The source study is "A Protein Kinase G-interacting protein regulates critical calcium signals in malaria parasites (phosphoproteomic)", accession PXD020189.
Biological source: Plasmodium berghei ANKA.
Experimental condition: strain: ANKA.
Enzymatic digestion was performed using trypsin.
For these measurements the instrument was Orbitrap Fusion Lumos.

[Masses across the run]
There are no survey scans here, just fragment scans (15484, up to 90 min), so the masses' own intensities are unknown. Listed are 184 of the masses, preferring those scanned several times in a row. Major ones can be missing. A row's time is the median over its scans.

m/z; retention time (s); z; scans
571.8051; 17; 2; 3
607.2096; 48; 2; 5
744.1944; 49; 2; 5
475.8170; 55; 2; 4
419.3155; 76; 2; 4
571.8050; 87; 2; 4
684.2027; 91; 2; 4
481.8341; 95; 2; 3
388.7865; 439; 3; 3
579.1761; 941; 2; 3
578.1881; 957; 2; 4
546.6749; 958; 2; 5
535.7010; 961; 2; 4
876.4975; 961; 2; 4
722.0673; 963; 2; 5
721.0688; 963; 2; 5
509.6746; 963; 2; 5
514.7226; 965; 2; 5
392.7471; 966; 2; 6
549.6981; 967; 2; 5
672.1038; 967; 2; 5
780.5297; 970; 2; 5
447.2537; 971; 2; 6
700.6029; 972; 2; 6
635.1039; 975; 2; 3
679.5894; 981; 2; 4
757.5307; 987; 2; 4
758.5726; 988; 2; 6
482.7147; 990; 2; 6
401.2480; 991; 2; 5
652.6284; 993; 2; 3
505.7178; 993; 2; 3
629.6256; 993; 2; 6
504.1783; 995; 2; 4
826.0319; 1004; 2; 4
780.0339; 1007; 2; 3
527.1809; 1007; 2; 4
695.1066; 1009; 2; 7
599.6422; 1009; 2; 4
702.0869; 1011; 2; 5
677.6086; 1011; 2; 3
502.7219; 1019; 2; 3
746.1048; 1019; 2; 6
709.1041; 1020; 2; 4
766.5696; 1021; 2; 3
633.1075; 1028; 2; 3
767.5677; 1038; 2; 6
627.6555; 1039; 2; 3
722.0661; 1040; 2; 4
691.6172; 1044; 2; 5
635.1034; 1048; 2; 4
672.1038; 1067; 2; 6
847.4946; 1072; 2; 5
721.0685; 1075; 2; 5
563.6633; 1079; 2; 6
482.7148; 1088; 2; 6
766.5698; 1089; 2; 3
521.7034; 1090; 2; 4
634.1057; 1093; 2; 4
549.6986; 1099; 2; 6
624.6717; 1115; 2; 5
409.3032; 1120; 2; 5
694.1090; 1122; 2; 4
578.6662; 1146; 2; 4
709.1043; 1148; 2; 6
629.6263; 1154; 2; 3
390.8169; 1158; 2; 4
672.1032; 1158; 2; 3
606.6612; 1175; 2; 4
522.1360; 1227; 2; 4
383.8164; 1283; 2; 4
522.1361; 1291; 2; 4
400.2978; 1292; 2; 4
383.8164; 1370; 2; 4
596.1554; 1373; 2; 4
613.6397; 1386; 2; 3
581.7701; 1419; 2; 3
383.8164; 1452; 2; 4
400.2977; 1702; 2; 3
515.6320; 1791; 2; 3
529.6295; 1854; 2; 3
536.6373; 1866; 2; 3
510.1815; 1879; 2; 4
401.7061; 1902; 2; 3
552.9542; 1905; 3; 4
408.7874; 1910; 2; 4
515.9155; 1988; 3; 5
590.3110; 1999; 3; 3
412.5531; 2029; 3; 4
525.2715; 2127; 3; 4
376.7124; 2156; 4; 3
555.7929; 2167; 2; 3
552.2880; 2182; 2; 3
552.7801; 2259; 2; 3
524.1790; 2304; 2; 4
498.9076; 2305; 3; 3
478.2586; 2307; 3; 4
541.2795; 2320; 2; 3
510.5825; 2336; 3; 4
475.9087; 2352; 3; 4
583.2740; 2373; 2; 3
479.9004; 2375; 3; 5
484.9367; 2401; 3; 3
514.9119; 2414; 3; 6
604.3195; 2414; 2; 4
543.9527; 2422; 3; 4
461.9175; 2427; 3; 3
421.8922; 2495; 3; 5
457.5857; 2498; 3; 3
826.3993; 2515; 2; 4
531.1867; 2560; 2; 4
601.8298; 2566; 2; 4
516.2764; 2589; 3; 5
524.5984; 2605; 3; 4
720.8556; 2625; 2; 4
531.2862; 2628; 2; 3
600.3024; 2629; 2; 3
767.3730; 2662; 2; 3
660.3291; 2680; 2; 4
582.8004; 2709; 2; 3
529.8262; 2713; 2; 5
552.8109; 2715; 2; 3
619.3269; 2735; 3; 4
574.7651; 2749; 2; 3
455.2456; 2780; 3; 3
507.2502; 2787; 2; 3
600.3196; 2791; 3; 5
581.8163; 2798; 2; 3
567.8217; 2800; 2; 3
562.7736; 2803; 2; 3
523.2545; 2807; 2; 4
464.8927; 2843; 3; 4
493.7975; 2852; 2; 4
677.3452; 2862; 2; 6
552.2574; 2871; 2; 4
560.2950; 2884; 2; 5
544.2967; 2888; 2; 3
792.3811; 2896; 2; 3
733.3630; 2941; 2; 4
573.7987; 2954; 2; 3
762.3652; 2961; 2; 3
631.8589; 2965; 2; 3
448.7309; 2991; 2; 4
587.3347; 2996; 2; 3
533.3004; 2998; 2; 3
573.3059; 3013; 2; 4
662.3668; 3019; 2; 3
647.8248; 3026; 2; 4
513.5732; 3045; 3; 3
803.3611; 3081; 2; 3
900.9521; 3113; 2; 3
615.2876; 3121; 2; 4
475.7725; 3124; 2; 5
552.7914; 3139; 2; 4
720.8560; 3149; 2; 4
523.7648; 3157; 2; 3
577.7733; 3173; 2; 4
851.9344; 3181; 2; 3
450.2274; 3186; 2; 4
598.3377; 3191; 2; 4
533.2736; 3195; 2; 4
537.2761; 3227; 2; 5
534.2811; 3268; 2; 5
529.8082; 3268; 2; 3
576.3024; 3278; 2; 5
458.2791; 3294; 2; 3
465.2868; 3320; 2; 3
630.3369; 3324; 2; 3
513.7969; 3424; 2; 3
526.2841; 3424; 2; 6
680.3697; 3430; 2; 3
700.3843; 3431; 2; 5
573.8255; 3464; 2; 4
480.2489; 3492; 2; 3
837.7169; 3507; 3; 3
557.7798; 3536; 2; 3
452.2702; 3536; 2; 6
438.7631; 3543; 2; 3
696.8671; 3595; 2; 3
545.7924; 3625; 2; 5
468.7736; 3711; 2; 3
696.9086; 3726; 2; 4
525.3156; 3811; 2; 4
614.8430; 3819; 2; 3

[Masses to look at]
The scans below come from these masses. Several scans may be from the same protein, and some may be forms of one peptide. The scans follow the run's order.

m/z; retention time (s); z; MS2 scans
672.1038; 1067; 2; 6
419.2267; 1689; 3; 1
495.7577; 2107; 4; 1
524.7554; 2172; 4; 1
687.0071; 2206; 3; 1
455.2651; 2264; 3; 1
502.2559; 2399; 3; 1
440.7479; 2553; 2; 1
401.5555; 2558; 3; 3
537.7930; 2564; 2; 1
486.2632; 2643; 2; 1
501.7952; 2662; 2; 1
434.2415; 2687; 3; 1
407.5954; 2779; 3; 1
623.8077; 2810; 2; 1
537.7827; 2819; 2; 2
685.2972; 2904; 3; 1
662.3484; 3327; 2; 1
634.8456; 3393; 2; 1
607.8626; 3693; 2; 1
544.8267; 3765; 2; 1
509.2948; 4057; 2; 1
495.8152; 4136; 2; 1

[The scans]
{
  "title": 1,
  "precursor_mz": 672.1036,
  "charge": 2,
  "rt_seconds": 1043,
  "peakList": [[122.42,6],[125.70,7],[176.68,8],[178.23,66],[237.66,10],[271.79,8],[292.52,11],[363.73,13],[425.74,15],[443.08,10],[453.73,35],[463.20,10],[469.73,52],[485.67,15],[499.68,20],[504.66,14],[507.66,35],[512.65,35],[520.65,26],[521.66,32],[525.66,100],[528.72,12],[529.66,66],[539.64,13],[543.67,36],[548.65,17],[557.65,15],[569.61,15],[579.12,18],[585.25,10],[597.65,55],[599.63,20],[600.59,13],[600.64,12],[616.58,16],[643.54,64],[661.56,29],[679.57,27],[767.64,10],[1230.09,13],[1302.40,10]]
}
Putative peptide: no peptide assigned

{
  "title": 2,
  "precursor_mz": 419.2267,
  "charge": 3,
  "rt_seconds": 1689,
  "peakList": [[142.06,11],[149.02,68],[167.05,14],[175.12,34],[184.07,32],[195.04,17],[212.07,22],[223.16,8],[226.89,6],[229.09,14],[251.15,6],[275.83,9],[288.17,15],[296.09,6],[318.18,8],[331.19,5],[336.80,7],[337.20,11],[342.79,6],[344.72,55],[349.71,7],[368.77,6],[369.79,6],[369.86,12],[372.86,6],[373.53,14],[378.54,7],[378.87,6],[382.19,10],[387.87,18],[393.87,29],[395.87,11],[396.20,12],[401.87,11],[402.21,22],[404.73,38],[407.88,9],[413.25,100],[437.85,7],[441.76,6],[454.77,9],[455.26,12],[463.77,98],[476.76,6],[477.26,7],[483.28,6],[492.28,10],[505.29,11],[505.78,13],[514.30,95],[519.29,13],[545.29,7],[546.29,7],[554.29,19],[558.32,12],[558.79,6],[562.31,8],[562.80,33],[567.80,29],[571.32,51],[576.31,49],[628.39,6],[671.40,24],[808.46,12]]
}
Putative peptide: NNTTHIRPFR - secure
Labelled peaks:
y(1)+: 175.12
y(4)++: 288.17
y(5)++: 344.72
y(6)++: 413.25
y(7)++: 463.77
y(8)++: 514.30
y(9)++: 571.32
b(2)+: 229.09
y(4)-NH3+: 558.32
y(5)-NH3+: 671.40
y(6)-NH3+: 808.46
y(6)-NH3++: 404.73
y(7)-H2O++: 454.77
y(7)-NH3++: 455.26
y(8)-H2O++: 505.29
y(8)-NH3++: 505.78
y(9)-H2O++: 562.31
y(9)-NH3++: 562.80
b(2)-NH3+: 212.07
internal HI-CO: 223.16
internal HI: 251.15

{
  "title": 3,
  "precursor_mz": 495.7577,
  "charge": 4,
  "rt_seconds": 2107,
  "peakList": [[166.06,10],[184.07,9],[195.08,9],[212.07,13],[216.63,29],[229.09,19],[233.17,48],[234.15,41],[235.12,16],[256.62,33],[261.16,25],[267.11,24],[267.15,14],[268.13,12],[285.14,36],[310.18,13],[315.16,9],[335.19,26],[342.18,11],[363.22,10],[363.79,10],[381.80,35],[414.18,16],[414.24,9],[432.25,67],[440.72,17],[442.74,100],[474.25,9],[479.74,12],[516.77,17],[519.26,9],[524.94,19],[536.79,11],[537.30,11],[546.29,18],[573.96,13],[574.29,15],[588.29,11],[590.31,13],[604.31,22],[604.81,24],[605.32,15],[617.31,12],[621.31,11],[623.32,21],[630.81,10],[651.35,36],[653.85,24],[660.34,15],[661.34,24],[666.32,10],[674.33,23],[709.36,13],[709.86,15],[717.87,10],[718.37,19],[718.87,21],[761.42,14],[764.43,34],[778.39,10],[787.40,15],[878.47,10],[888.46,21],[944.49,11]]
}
Putative peptide: IFFHEPHKGNINNPTSK - secure
Labelled peaks:
y(2)+: 234.15
y(3)+: 335.19
y(4)+: 432.25
y(4)++: 216.63
y(5)+: 546.29
y(6)+: 660.34
y(9)+: 944.49
y(10)++: 536.79
y(11)++: 605.32
y(12)++: 653.85
y(13)++: 718.37
y(14)+++: 524.94
y(15)+++: 573.96
b(2)+: 261.16
b(5)+: 674.33
b(10)++: 604.31
b(12)++: 717.87
y(4)-H2O+: 414.24
y(13)-NH3++: 709.86
y(14)-NH3++: 778.39
b(12)-NH3++: 709.36
a(2)+: 233.17
internal NIN: 342.18
internal PHK: 363.22
internal FHE: 414.18
y(10)++ M+1: 537.30
y(15)+++ M+1: 574.29
b(10)++ M+1: 604.81
y(13)++ M+1: 718.87

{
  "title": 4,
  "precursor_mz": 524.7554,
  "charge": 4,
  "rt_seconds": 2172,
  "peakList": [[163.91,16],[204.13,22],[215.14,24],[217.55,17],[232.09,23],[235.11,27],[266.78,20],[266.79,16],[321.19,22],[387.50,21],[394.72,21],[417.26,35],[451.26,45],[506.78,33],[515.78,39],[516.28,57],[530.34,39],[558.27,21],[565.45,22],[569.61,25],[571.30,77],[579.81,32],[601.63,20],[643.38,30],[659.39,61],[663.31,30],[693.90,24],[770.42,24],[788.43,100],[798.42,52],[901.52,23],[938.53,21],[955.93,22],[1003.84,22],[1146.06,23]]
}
Putative peptide: unknown

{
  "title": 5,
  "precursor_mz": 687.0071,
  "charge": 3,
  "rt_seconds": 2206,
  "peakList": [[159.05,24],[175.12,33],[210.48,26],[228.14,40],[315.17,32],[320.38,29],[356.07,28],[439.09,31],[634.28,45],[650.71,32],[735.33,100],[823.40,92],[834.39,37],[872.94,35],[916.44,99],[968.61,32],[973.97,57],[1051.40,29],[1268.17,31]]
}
Putative peptide: INSVSGQSHTTLVTGAESDR - probable
Labelled peaks:
y(1)+: 175.12
y(6)+: 634.28
y(7)+: 735.33
y(8)+: 834.39
y(16)++: 823.40
y(17)++: 872.94
y(18)++: 916.44
b(2)+: 228.14
b(3)+: 315.17

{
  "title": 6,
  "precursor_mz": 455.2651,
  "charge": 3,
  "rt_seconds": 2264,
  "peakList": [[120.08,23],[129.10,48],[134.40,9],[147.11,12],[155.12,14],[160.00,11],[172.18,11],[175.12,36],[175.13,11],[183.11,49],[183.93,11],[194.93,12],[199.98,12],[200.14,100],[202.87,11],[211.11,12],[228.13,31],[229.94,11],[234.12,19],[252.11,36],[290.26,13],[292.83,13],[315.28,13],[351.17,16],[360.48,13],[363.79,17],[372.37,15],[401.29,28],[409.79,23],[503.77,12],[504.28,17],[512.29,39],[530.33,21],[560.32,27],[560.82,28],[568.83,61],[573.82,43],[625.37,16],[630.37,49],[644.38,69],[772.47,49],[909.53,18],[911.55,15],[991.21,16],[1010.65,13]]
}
Putative peptide: NLLNHKNELIR - secure
Labelled peaks:
y(1)+: 175.12
y(3)+: 401.29
y(4)+: 530.33
y(5)+: 644.38
y(6)+: 772.47
y(7)+: 909.53
y(8)++: 512.29
y(9)++: 568.83
y(10)++: 625.37
b(2)+: 228.13
y(8)-NH3++: 503.77
y(9)-NH3++: 560.32
b(2)-NH3+: 211.11
a(2)+: 200.14
internal NH: 252.11
y(9)-NH3++ M+1: 560.82

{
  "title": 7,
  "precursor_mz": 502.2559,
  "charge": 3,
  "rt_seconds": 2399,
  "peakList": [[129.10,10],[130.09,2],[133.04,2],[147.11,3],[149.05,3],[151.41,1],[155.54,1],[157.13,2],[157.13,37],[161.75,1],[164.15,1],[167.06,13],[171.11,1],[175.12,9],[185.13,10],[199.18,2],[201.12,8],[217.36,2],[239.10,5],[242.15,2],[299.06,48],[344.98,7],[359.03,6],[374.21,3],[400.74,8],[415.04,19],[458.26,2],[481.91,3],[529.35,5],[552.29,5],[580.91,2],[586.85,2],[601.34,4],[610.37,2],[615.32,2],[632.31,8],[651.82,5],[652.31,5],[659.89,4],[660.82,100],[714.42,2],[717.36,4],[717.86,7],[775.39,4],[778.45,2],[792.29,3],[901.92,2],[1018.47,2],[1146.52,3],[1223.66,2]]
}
Putative peptide: ALGC(+57.02)TSDRDILQR - secure
Labelled peaks:
y(1)+: 175.12
y(4)+: 529.35
y(6)++: 400.74
y(7)++: 458.26
y(9)++: 552.29
y(10)++: 632.31
y(11)++: 660.82
y(12)++: 717.36
b(2)+: 185.13
b(3)+: 242.15
y(11)-H2O++: 651.82
y(11)-NH3++: 652.31
a(2)+: 157.13
internal LG: 171.11
immonium C(cam): 133.04
y(12)++ M+1: 717.86

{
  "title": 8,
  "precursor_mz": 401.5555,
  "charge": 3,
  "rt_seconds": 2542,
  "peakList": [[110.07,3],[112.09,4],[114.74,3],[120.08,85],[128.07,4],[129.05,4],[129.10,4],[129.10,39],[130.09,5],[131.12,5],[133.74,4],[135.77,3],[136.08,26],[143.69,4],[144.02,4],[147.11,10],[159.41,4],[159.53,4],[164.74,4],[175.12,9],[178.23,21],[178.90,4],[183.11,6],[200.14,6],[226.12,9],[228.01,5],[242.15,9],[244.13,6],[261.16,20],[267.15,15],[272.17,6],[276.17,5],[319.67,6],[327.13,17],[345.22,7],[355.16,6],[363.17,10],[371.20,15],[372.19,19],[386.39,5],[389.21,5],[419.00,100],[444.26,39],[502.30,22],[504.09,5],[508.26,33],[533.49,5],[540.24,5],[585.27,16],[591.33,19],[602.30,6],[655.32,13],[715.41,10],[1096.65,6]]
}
Putative peptide: KFPDNVLQNK - secure
Labelled peaks:
y(1)+: 147.11
y(2)+: 261.16
y(3)+: 389.21
y(4)+: 502.30
y(6)+: 715.41
b(2)+: 276.17
b(5)+: 602.30
y(1)-H2O+: 129.10
y(1)-NH3+: 130.09
y(2)-NH3+: 244.13
y(3)-H2O+: 371.20
y(3)-NH3+: 372.19
b(5)-NH3+: 585.27
internal PDN: 327.13
immonium F: 120.08

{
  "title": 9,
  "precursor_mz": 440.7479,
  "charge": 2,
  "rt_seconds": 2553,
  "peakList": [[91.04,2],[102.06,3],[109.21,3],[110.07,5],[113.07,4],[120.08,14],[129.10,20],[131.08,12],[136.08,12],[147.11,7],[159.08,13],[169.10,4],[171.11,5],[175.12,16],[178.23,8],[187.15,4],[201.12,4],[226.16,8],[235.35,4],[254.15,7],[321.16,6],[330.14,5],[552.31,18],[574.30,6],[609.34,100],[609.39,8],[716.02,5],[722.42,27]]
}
Putative peptide: GTIGITYR - secure
Labelled peaks:
y(1)+: 175.12
y(4)+: 552.31
y(5)+: 609.34
y(6)+: 722.42
b(2)+: 159.08
y(2)-NH3+: 321.16
b(3)-H2O+: 254.15
a(2)+: 131.08
internal IG: 171.11
immonium Y: 136.08

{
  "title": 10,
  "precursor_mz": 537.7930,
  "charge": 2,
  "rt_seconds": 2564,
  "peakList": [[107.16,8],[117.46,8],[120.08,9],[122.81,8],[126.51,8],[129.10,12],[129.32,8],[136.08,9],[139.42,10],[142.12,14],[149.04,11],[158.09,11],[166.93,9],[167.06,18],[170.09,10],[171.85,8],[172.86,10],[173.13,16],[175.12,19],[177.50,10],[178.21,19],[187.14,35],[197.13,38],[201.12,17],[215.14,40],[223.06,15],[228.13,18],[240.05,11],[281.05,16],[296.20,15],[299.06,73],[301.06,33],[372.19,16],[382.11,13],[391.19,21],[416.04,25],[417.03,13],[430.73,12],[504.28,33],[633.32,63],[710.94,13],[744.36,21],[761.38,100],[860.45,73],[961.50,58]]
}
Putative peptide: ITVQEISER - secure
Labelled peaks:
y(1)+: 175.12
y(3)+: 391.19
y(4)+: 504.28
y(5)+: 633.32
y(6)+: 761.38
y(7)+: 860.45
y(7)++: 430.73
y(8)+: 961.50
b(2)+: 215.14
y(1)-NH3+: 158.09
y(6)-NH3+: 744.36
y(6)-H2O++: 372.19
b(2)-H2O+: 197.13
b(3)-H2O+: 296.20
a(2)+: 187.14
internal TV-CO: 173.13
internal TV: 201.12
internal VQ: 228.13

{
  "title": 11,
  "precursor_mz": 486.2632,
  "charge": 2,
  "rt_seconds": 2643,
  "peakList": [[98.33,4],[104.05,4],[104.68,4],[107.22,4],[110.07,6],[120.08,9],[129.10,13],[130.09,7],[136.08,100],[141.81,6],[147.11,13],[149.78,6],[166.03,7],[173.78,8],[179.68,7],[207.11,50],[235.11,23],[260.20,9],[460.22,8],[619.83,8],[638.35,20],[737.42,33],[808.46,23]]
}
Putative peptide: YAVNTYIK - secure
Labelled peaks:
y(1)+: 147.11
y(2)+: 260.20
y(5)+: 638.35
y(6)+: 737.42
y(7)+: 808.46
b(2)+: 235.11
y(1)-H2O+: 129.10
y(1)-NH3+: 130.09
a(2)+: 207.11
immonium Y: 136.08

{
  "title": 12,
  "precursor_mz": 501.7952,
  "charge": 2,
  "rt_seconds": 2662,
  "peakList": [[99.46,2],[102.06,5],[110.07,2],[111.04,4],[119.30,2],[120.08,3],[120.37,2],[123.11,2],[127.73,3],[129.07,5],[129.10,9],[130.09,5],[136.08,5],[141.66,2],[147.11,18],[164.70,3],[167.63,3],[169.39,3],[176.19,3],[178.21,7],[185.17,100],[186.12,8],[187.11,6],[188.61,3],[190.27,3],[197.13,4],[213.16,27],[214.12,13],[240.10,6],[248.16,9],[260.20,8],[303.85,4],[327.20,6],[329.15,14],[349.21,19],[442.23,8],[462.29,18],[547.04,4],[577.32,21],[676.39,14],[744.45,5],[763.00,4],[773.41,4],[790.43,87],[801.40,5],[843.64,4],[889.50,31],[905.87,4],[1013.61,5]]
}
Putative peptide: IVNVDITTK - secure
Labelled peaks:
y(1)+: 147.11
y(2)+: 248.16
y(3)+: 349.21
y(4)+: 462.29
y(5)+: 577.32
y(6)+: 676.39
y(7)+: 790.43
y(8)+: 889.50
b(2)+: 213.16
b(3)+: 327.20
y(1)-H2O+: 129.10
y(1)-NH3+: 130.09
y(7)-NH3+: 773.41
a(2)+: 185.17
internal VN-CO: 186.12
internal VN: 214.12
internal NVD: 329.15
internal NVDI: 442.23

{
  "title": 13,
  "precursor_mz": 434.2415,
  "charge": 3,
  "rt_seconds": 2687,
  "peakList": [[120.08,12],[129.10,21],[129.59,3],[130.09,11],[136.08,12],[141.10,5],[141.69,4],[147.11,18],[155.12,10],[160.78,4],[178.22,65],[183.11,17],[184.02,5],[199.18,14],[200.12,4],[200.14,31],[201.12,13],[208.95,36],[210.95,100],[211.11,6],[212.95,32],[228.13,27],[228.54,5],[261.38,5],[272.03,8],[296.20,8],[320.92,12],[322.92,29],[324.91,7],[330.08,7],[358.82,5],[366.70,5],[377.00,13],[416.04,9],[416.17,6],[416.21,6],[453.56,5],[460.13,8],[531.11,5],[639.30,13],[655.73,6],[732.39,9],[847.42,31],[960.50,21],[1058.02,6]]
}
Putative peptide: INIIDDNDLKK - secure
Labelled peaks:
y(1)+: 147.11
y(6)+: 732.39
y(6)++: 366.70
y(7)+: 847.42
y(8)+: 960.50
b(2)+: 228.13
y(1)-H2O+: 129.10
y(1)-NH3+: 130.09
b(2)-NH3+: 211.11
a(2)+: 200.14
internal DDND: 460.13

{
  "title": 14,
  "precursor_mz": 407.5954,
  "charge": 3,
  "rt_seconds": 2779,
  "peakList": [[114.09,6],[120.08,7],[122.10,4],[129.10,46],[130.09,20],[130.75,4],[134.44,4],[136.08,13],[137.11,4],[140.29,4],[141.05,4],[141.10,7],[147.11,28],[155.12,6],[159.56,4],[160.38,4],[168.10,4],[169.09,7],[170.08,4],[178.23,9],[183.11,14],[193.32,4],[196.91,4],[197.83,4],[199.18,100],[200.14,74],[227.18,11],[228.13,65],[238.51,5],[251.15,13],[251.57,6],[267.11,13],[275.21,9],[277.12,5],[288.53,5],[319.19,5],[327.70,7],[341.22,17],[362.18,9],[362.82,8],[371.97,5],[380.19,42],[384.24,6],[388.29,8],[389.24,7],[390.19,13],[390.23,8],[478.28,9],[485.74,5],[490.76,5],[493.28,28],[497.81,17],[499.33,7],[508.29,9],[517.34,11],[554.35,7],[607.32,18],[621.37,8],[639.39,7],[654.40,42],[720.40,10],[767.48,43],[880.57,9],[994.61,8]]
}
Putative peptide: LINIIHEIKK - secure
Labelled peaks:
y(1)+: 147.11
y(2)+: 275.21
y(3)+: 388.29
y(4)+: 517.34
y(5)+: 654.40
y(5)++: 327.70
y(6)+: 767.48
y(6)++: 384.24
y(7)+: 880.57
y(8)+: 994.61
y(8)++: 497.81
y(9)++: 554.35
b(2)+: 227.18
b(3)+: 341.22
y(1)-H2O+: 129.10
y(1)-NH3+: 130.09
y(4)-H2O+: 499.33
y(5)-NH3++: 319.19
a(2)+: 199.18
internal IHE-H2O: 362.18
internal IHE: 380.19
internal NIIH: 478.28
internal IIHE: 493.28
internal HEIK: 508.29

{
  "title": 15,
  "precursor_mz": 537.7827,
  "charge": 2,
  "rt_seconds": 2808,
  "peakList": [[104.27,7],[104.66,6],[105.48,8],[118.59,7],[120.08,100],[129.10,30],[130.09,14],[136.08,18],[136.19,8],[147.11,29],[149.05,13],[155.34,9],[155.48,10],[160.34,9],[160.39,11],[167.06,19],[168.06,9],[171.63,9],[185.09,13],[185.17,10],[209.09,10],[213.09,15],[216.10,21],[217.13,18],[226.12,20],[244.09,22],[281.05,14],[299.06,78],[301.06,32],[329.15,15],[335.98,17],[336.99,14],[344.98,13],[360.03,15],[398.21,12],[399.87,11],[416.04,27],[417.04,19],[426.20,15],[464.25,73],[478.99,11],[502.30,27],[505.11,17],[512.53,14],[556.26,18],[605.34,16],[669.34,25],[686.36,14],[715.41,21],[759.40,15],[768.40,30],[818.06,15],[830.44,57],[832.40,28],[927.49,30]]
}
Compared with scan 8, the neutral mass is about 128.09 Da lighter. Shared peaks include that scan's y(1)+, y(4)+ and y(6)+.
Putative peptide: FPDNVLQNK - secure
Labelled peaks:
y(1)+: 147.11
y(4)+: 502.30
y(6)+: 715.41
y(7)+: 830.44
y(8)+: 927.49
y(8)++: 464.25
y(1)-H2O+: 129.10
y(1)-NH3+: 130.09
a(2)+: 217.13
internal DNV: 329.15
internal PDNV: 426.20
immonium F: 120.08

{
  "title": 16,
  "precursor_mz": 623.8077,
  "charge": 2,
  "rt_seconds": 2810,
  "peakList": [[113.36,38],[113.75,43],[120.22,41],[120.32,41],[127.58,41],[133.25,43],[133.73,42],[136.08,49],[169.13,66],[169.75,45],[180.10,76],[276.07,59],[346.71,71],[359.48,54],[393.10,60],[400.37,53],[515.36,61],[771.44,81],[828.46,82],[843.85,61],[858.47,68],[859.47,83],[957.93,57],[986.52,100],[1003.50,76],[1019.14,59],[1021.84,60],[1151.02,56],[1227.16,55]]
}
Putative peptide: C(+57.02)DISPEASIVR - probable
Labelled peaks:
y(7)+: 771.44
y(8)+: 858.47
b(2)+: 276.07

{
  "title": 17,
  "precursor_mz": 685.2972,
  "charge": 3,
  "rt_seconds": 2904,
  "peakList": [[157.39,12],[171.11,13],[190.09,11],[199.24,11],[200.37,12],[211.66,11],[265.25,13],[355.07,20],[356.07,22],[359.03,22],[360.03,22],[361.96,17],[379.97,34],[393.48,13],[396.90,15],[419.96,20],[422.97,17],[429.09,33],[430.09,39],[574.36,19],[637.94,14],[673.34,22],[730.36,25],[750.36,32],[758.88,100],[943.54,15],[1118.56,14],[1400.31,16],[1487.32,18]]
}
Putative peptide: none found

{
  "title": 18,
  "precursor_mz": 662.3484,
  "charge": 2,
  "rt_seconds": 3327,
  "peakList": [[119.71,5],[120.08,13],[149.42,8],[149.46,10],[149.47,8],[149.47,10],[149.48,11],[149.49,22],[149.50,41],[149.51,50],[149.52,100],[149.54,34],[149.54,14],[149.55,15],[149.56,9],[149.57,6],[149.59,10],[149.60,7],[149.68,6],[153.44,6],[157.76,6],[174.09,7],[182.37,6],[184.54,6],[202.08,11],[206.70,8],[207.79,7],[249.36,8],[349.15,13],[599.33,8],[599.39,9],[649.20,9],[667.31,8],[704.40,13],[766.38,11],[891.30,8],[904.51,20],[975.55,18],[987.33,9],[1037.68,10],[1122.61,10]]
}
Putative peptide: NSFASILNTQTK - probable
Labelled peaks:
y(8)+: 904.51
y(9)+: 975.55
y(10)+: 1122.61
b(2)+: 202.08
b(3)+: 349.15
a(2)+: 174.09
immonium F: 120.08

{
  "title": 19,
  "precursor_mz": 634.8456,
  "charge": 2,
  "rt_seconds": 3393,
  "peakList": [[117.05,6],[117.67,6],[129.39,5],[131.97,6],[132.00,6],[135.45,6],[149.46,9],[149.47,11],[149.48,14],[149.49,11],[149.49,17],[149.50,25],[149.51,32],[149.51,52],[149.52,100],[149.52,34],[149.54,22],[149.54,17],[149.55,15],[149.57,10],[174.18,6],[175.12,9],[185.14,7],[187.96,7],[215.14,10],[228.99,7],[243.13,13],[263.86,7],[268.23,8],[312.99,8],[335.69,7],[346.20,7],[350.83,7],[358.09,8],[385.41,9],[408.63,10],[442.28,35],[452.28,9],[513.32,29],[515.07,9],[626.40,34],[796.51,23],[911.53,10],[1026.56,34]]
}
Putative peptide: LEDDGLIAPGIR - secure
Labelled peaks:
y(1)+: 175.12
y(4)+: 442.28
y(5)+: 513.32
y(6)+: 626.40
y(8)+: 796.51
y(9)+: 911.53
y(10)+: 1026.56
b(2)+: 243.13
a(2)+: 215.14

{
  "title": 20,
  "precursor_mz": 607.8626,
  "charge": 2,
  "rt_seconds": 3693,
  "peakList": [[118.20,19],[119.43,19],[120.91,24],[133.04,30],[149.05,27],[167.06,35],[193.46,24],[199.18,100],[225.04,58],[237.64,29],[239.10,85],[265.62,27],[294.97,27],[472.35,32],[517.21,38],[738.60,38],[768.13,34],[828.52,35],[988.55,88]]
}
Putative peptide: IIC(+57.02)NEIVLLK - probable
Labelled peaks:
y(4)+: 472.35
y(7)+: 828.52
y(8)+: 988.55
a(2)+: 199.18
internal IC(+57.02)NE: 517.21
immonium C(cam): 133.04

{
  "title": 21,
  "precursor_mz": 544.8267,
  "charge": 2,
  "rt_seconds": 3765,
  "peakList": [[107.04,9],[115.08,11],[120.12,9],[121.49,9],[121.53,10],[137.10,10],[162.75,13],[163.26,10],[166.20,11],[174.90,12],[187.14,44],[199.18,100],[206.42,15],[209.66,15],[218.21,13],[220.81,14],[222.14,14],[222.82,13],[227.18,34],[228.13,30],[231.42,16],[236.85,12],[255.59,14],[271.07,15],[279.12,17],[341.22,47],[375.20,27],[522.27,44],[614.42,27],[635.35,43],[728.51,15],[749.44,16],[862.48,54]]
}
Putative peptide: IINILFNNK - secure
Labelled peaks:
y(3)+: 375.20
y(4)+: 522.27
y(5)+: 635.35
y(7)+: 862.48
b(2)+: 227.18
b(3)+: 341.22
a(2)+: 199.18
internal IN: 228.13

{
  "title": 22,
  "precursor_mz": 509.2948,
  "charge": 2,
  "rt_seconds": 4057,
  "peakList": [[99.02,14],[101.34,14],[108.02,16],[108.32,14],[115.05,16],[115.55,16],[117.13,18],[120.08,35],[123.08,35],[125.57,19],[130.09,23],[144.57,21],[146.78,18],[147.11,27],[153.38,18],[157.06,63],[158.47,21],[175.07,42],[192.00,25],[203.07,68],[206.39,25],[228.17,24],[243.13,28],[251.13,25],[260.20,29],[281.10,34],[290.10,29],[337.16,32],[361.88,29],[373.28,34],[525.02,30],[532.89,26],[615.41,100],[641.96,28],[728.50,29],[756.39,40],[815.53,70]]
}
Putative peptide: SDSILEILK - secure
Labelled peaks:
y(1)+: 147.11
y(2)+: 260.20
y(3)+: 373.28
y(5)+: 615.41
y(6)+: 728.50
y(7)+: 815.53
b(2)+: 203.07
b(3)+: 290.10
y(1)-NH3+: 130.09
a(2)+: 175.07

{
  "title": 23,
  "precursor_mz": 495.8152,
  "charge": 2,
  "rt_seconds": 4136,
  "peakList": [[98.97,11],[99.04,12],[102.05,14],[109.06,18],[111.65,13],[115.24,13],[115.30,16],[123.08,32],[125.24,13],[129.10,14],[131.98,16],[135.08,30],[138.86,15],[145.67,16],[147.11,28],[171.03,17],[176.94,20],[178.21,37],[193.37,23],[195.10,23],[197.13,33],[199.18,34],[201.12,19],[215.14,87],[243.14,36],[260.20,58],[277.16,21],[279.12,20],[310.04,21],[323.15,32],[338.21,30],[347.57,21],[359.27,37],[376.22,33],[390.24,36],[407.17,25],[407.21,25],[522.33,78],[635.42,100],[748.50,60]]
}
Putative peptide: ELILYVLK - secure
Labelled peaks:
y(1)+: 147.11
y(2)+: 260.20
y(3)+: 359.27
y(4)+: 522.33
y(5)+: 635.42
y(6)+: 748.50
b(2)+: 243.14
y(1)-H2O+: 129.10
b(3)-H2O+: 338.21
a(1)+: 102.05
a(2)+: 215.14
internal LY: 277.16
internal LYV: 376.22
internal ILY: 390.24

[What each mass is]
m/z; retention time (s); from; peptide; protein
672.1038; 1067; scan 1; not assigned; -
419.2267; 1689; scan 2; NNTTHIRPFR; HTH OST-type domain-containing protein (A0A509AM20)
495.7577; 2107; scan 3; IFFHEPHKGNINNPTSK; HTH OST-type domain-containing protein (A0A509AM20)
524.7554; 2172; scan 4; not assigned; -
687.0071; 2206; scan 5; INSVSGQSHTTLVTGAESDR; DNA-directed RNA polymerase subunit beta (A0A509AK81)
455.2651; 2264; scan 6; NLLNHKNELIR; AP-4 complex subunit epsilon, putative (A0A509AG51)
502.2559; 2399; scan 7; ALGC(+57.02)TSDRDILQR; DNA-directed RNA polymerase subunit beta (A0A509AK81)
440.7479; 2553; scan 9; GTIGITYR; DNA-directed RNA polymerase subunit beta (A0A509AK81)
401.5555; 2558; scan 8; KFPDNVLQNK; HTH OST-type domain-containing protein (A0A509AM20)
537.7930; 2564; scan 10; ITVQEISER; DNA-directed RNA polymerase subunit beta (A0A509AK81)
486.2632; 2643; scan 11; YAVNTYIK; AP-4 complex subunit epsilon, putative (A0A509AG51)
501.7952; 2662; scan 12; IVNVDITTK; Intron-binding protein aquarius, putative (A0A509AR27)
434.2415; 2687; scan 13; INIIDDNDLKK; Intron-binding protein aquarius, putative (A0A509AR27)
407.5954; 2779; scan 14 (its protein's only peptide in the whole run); LINIIHEIKK; N-alpha-acetyltransferase 15, NatA auxiliary subunit, putative (A0A509AVX2) (rests on one peptide)
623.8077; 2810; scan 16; C(+57.02)DISPEASIVR; DNA-directed RNA polymerase subunit beta (A0A509AK81)
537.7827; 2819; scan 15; FPDNVLQNK; HTH OST-type domain-containing protein (A0A509AM20)
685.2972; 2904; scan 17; not assigned; -
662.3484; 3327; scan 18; NSFASILNTQTK; BRCT domain-containing protein (A0A509AQ24)
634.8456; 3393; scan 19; LEDDGLIAPGIR; DNA-directed RNA polymerase subunit beta (A0A509AK81)
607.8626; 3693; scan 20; IIC(+57.02)NEIVLLK; AP-4 complex subunit epsilon, putative (A0A509AG51)
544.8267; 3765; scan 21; IINILFNNK; Intron-binding protein aquarius, putative (A0A509AR27)
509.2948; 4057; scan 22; SDSILEILK; Uncharacterized protein (A0A509AQ80)
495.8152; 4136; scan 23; ELILYVLK; BRCT domain-containing protein (A0A509AQ24)

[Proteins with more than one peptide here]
- Scans 2, 3, 8 and 15: 4 peptides of HTH OST-type domain-containing protein (PBANKA_1115200, A0A509AM20). These scans cover residues 1054-1080 and 1106-1115 of its 1138 residues.
- Scans 5, 7, 9, 10, 16 and 19: 6 peptides of DNA-directed RNA polymerase subunit beta (PBANKA_0312400, A0A509AK81). These scans cover residues 297-309, 617-627, 872-883, 977-996, 1080-1087 and 1142-1150 of its 1312 residues.
- Scans 6, 11 and 20: 3 peptides of AP-4 complex subunit epsilon, putative (PBANKA_0417300, A0A509AG51). These scans cover residues 32-41, 152-162 and 560-567 of its 1224 residues.
- Scans 12, 13 and 21: 3 peptides of Intron-binding protein aquarius, putative (PBANKA_1365300, A0A509AR27). These scans cover residues 995-1003, 1050-1060 and 1508-1516 of its 2255 residues.
- Scans 18 and 23: 2 peptides of BRCT domain-containing protein (PBANKA_1337600, A0A509AQ24). These scans cover residues 824-835 and 980-987 of its 1265 residues.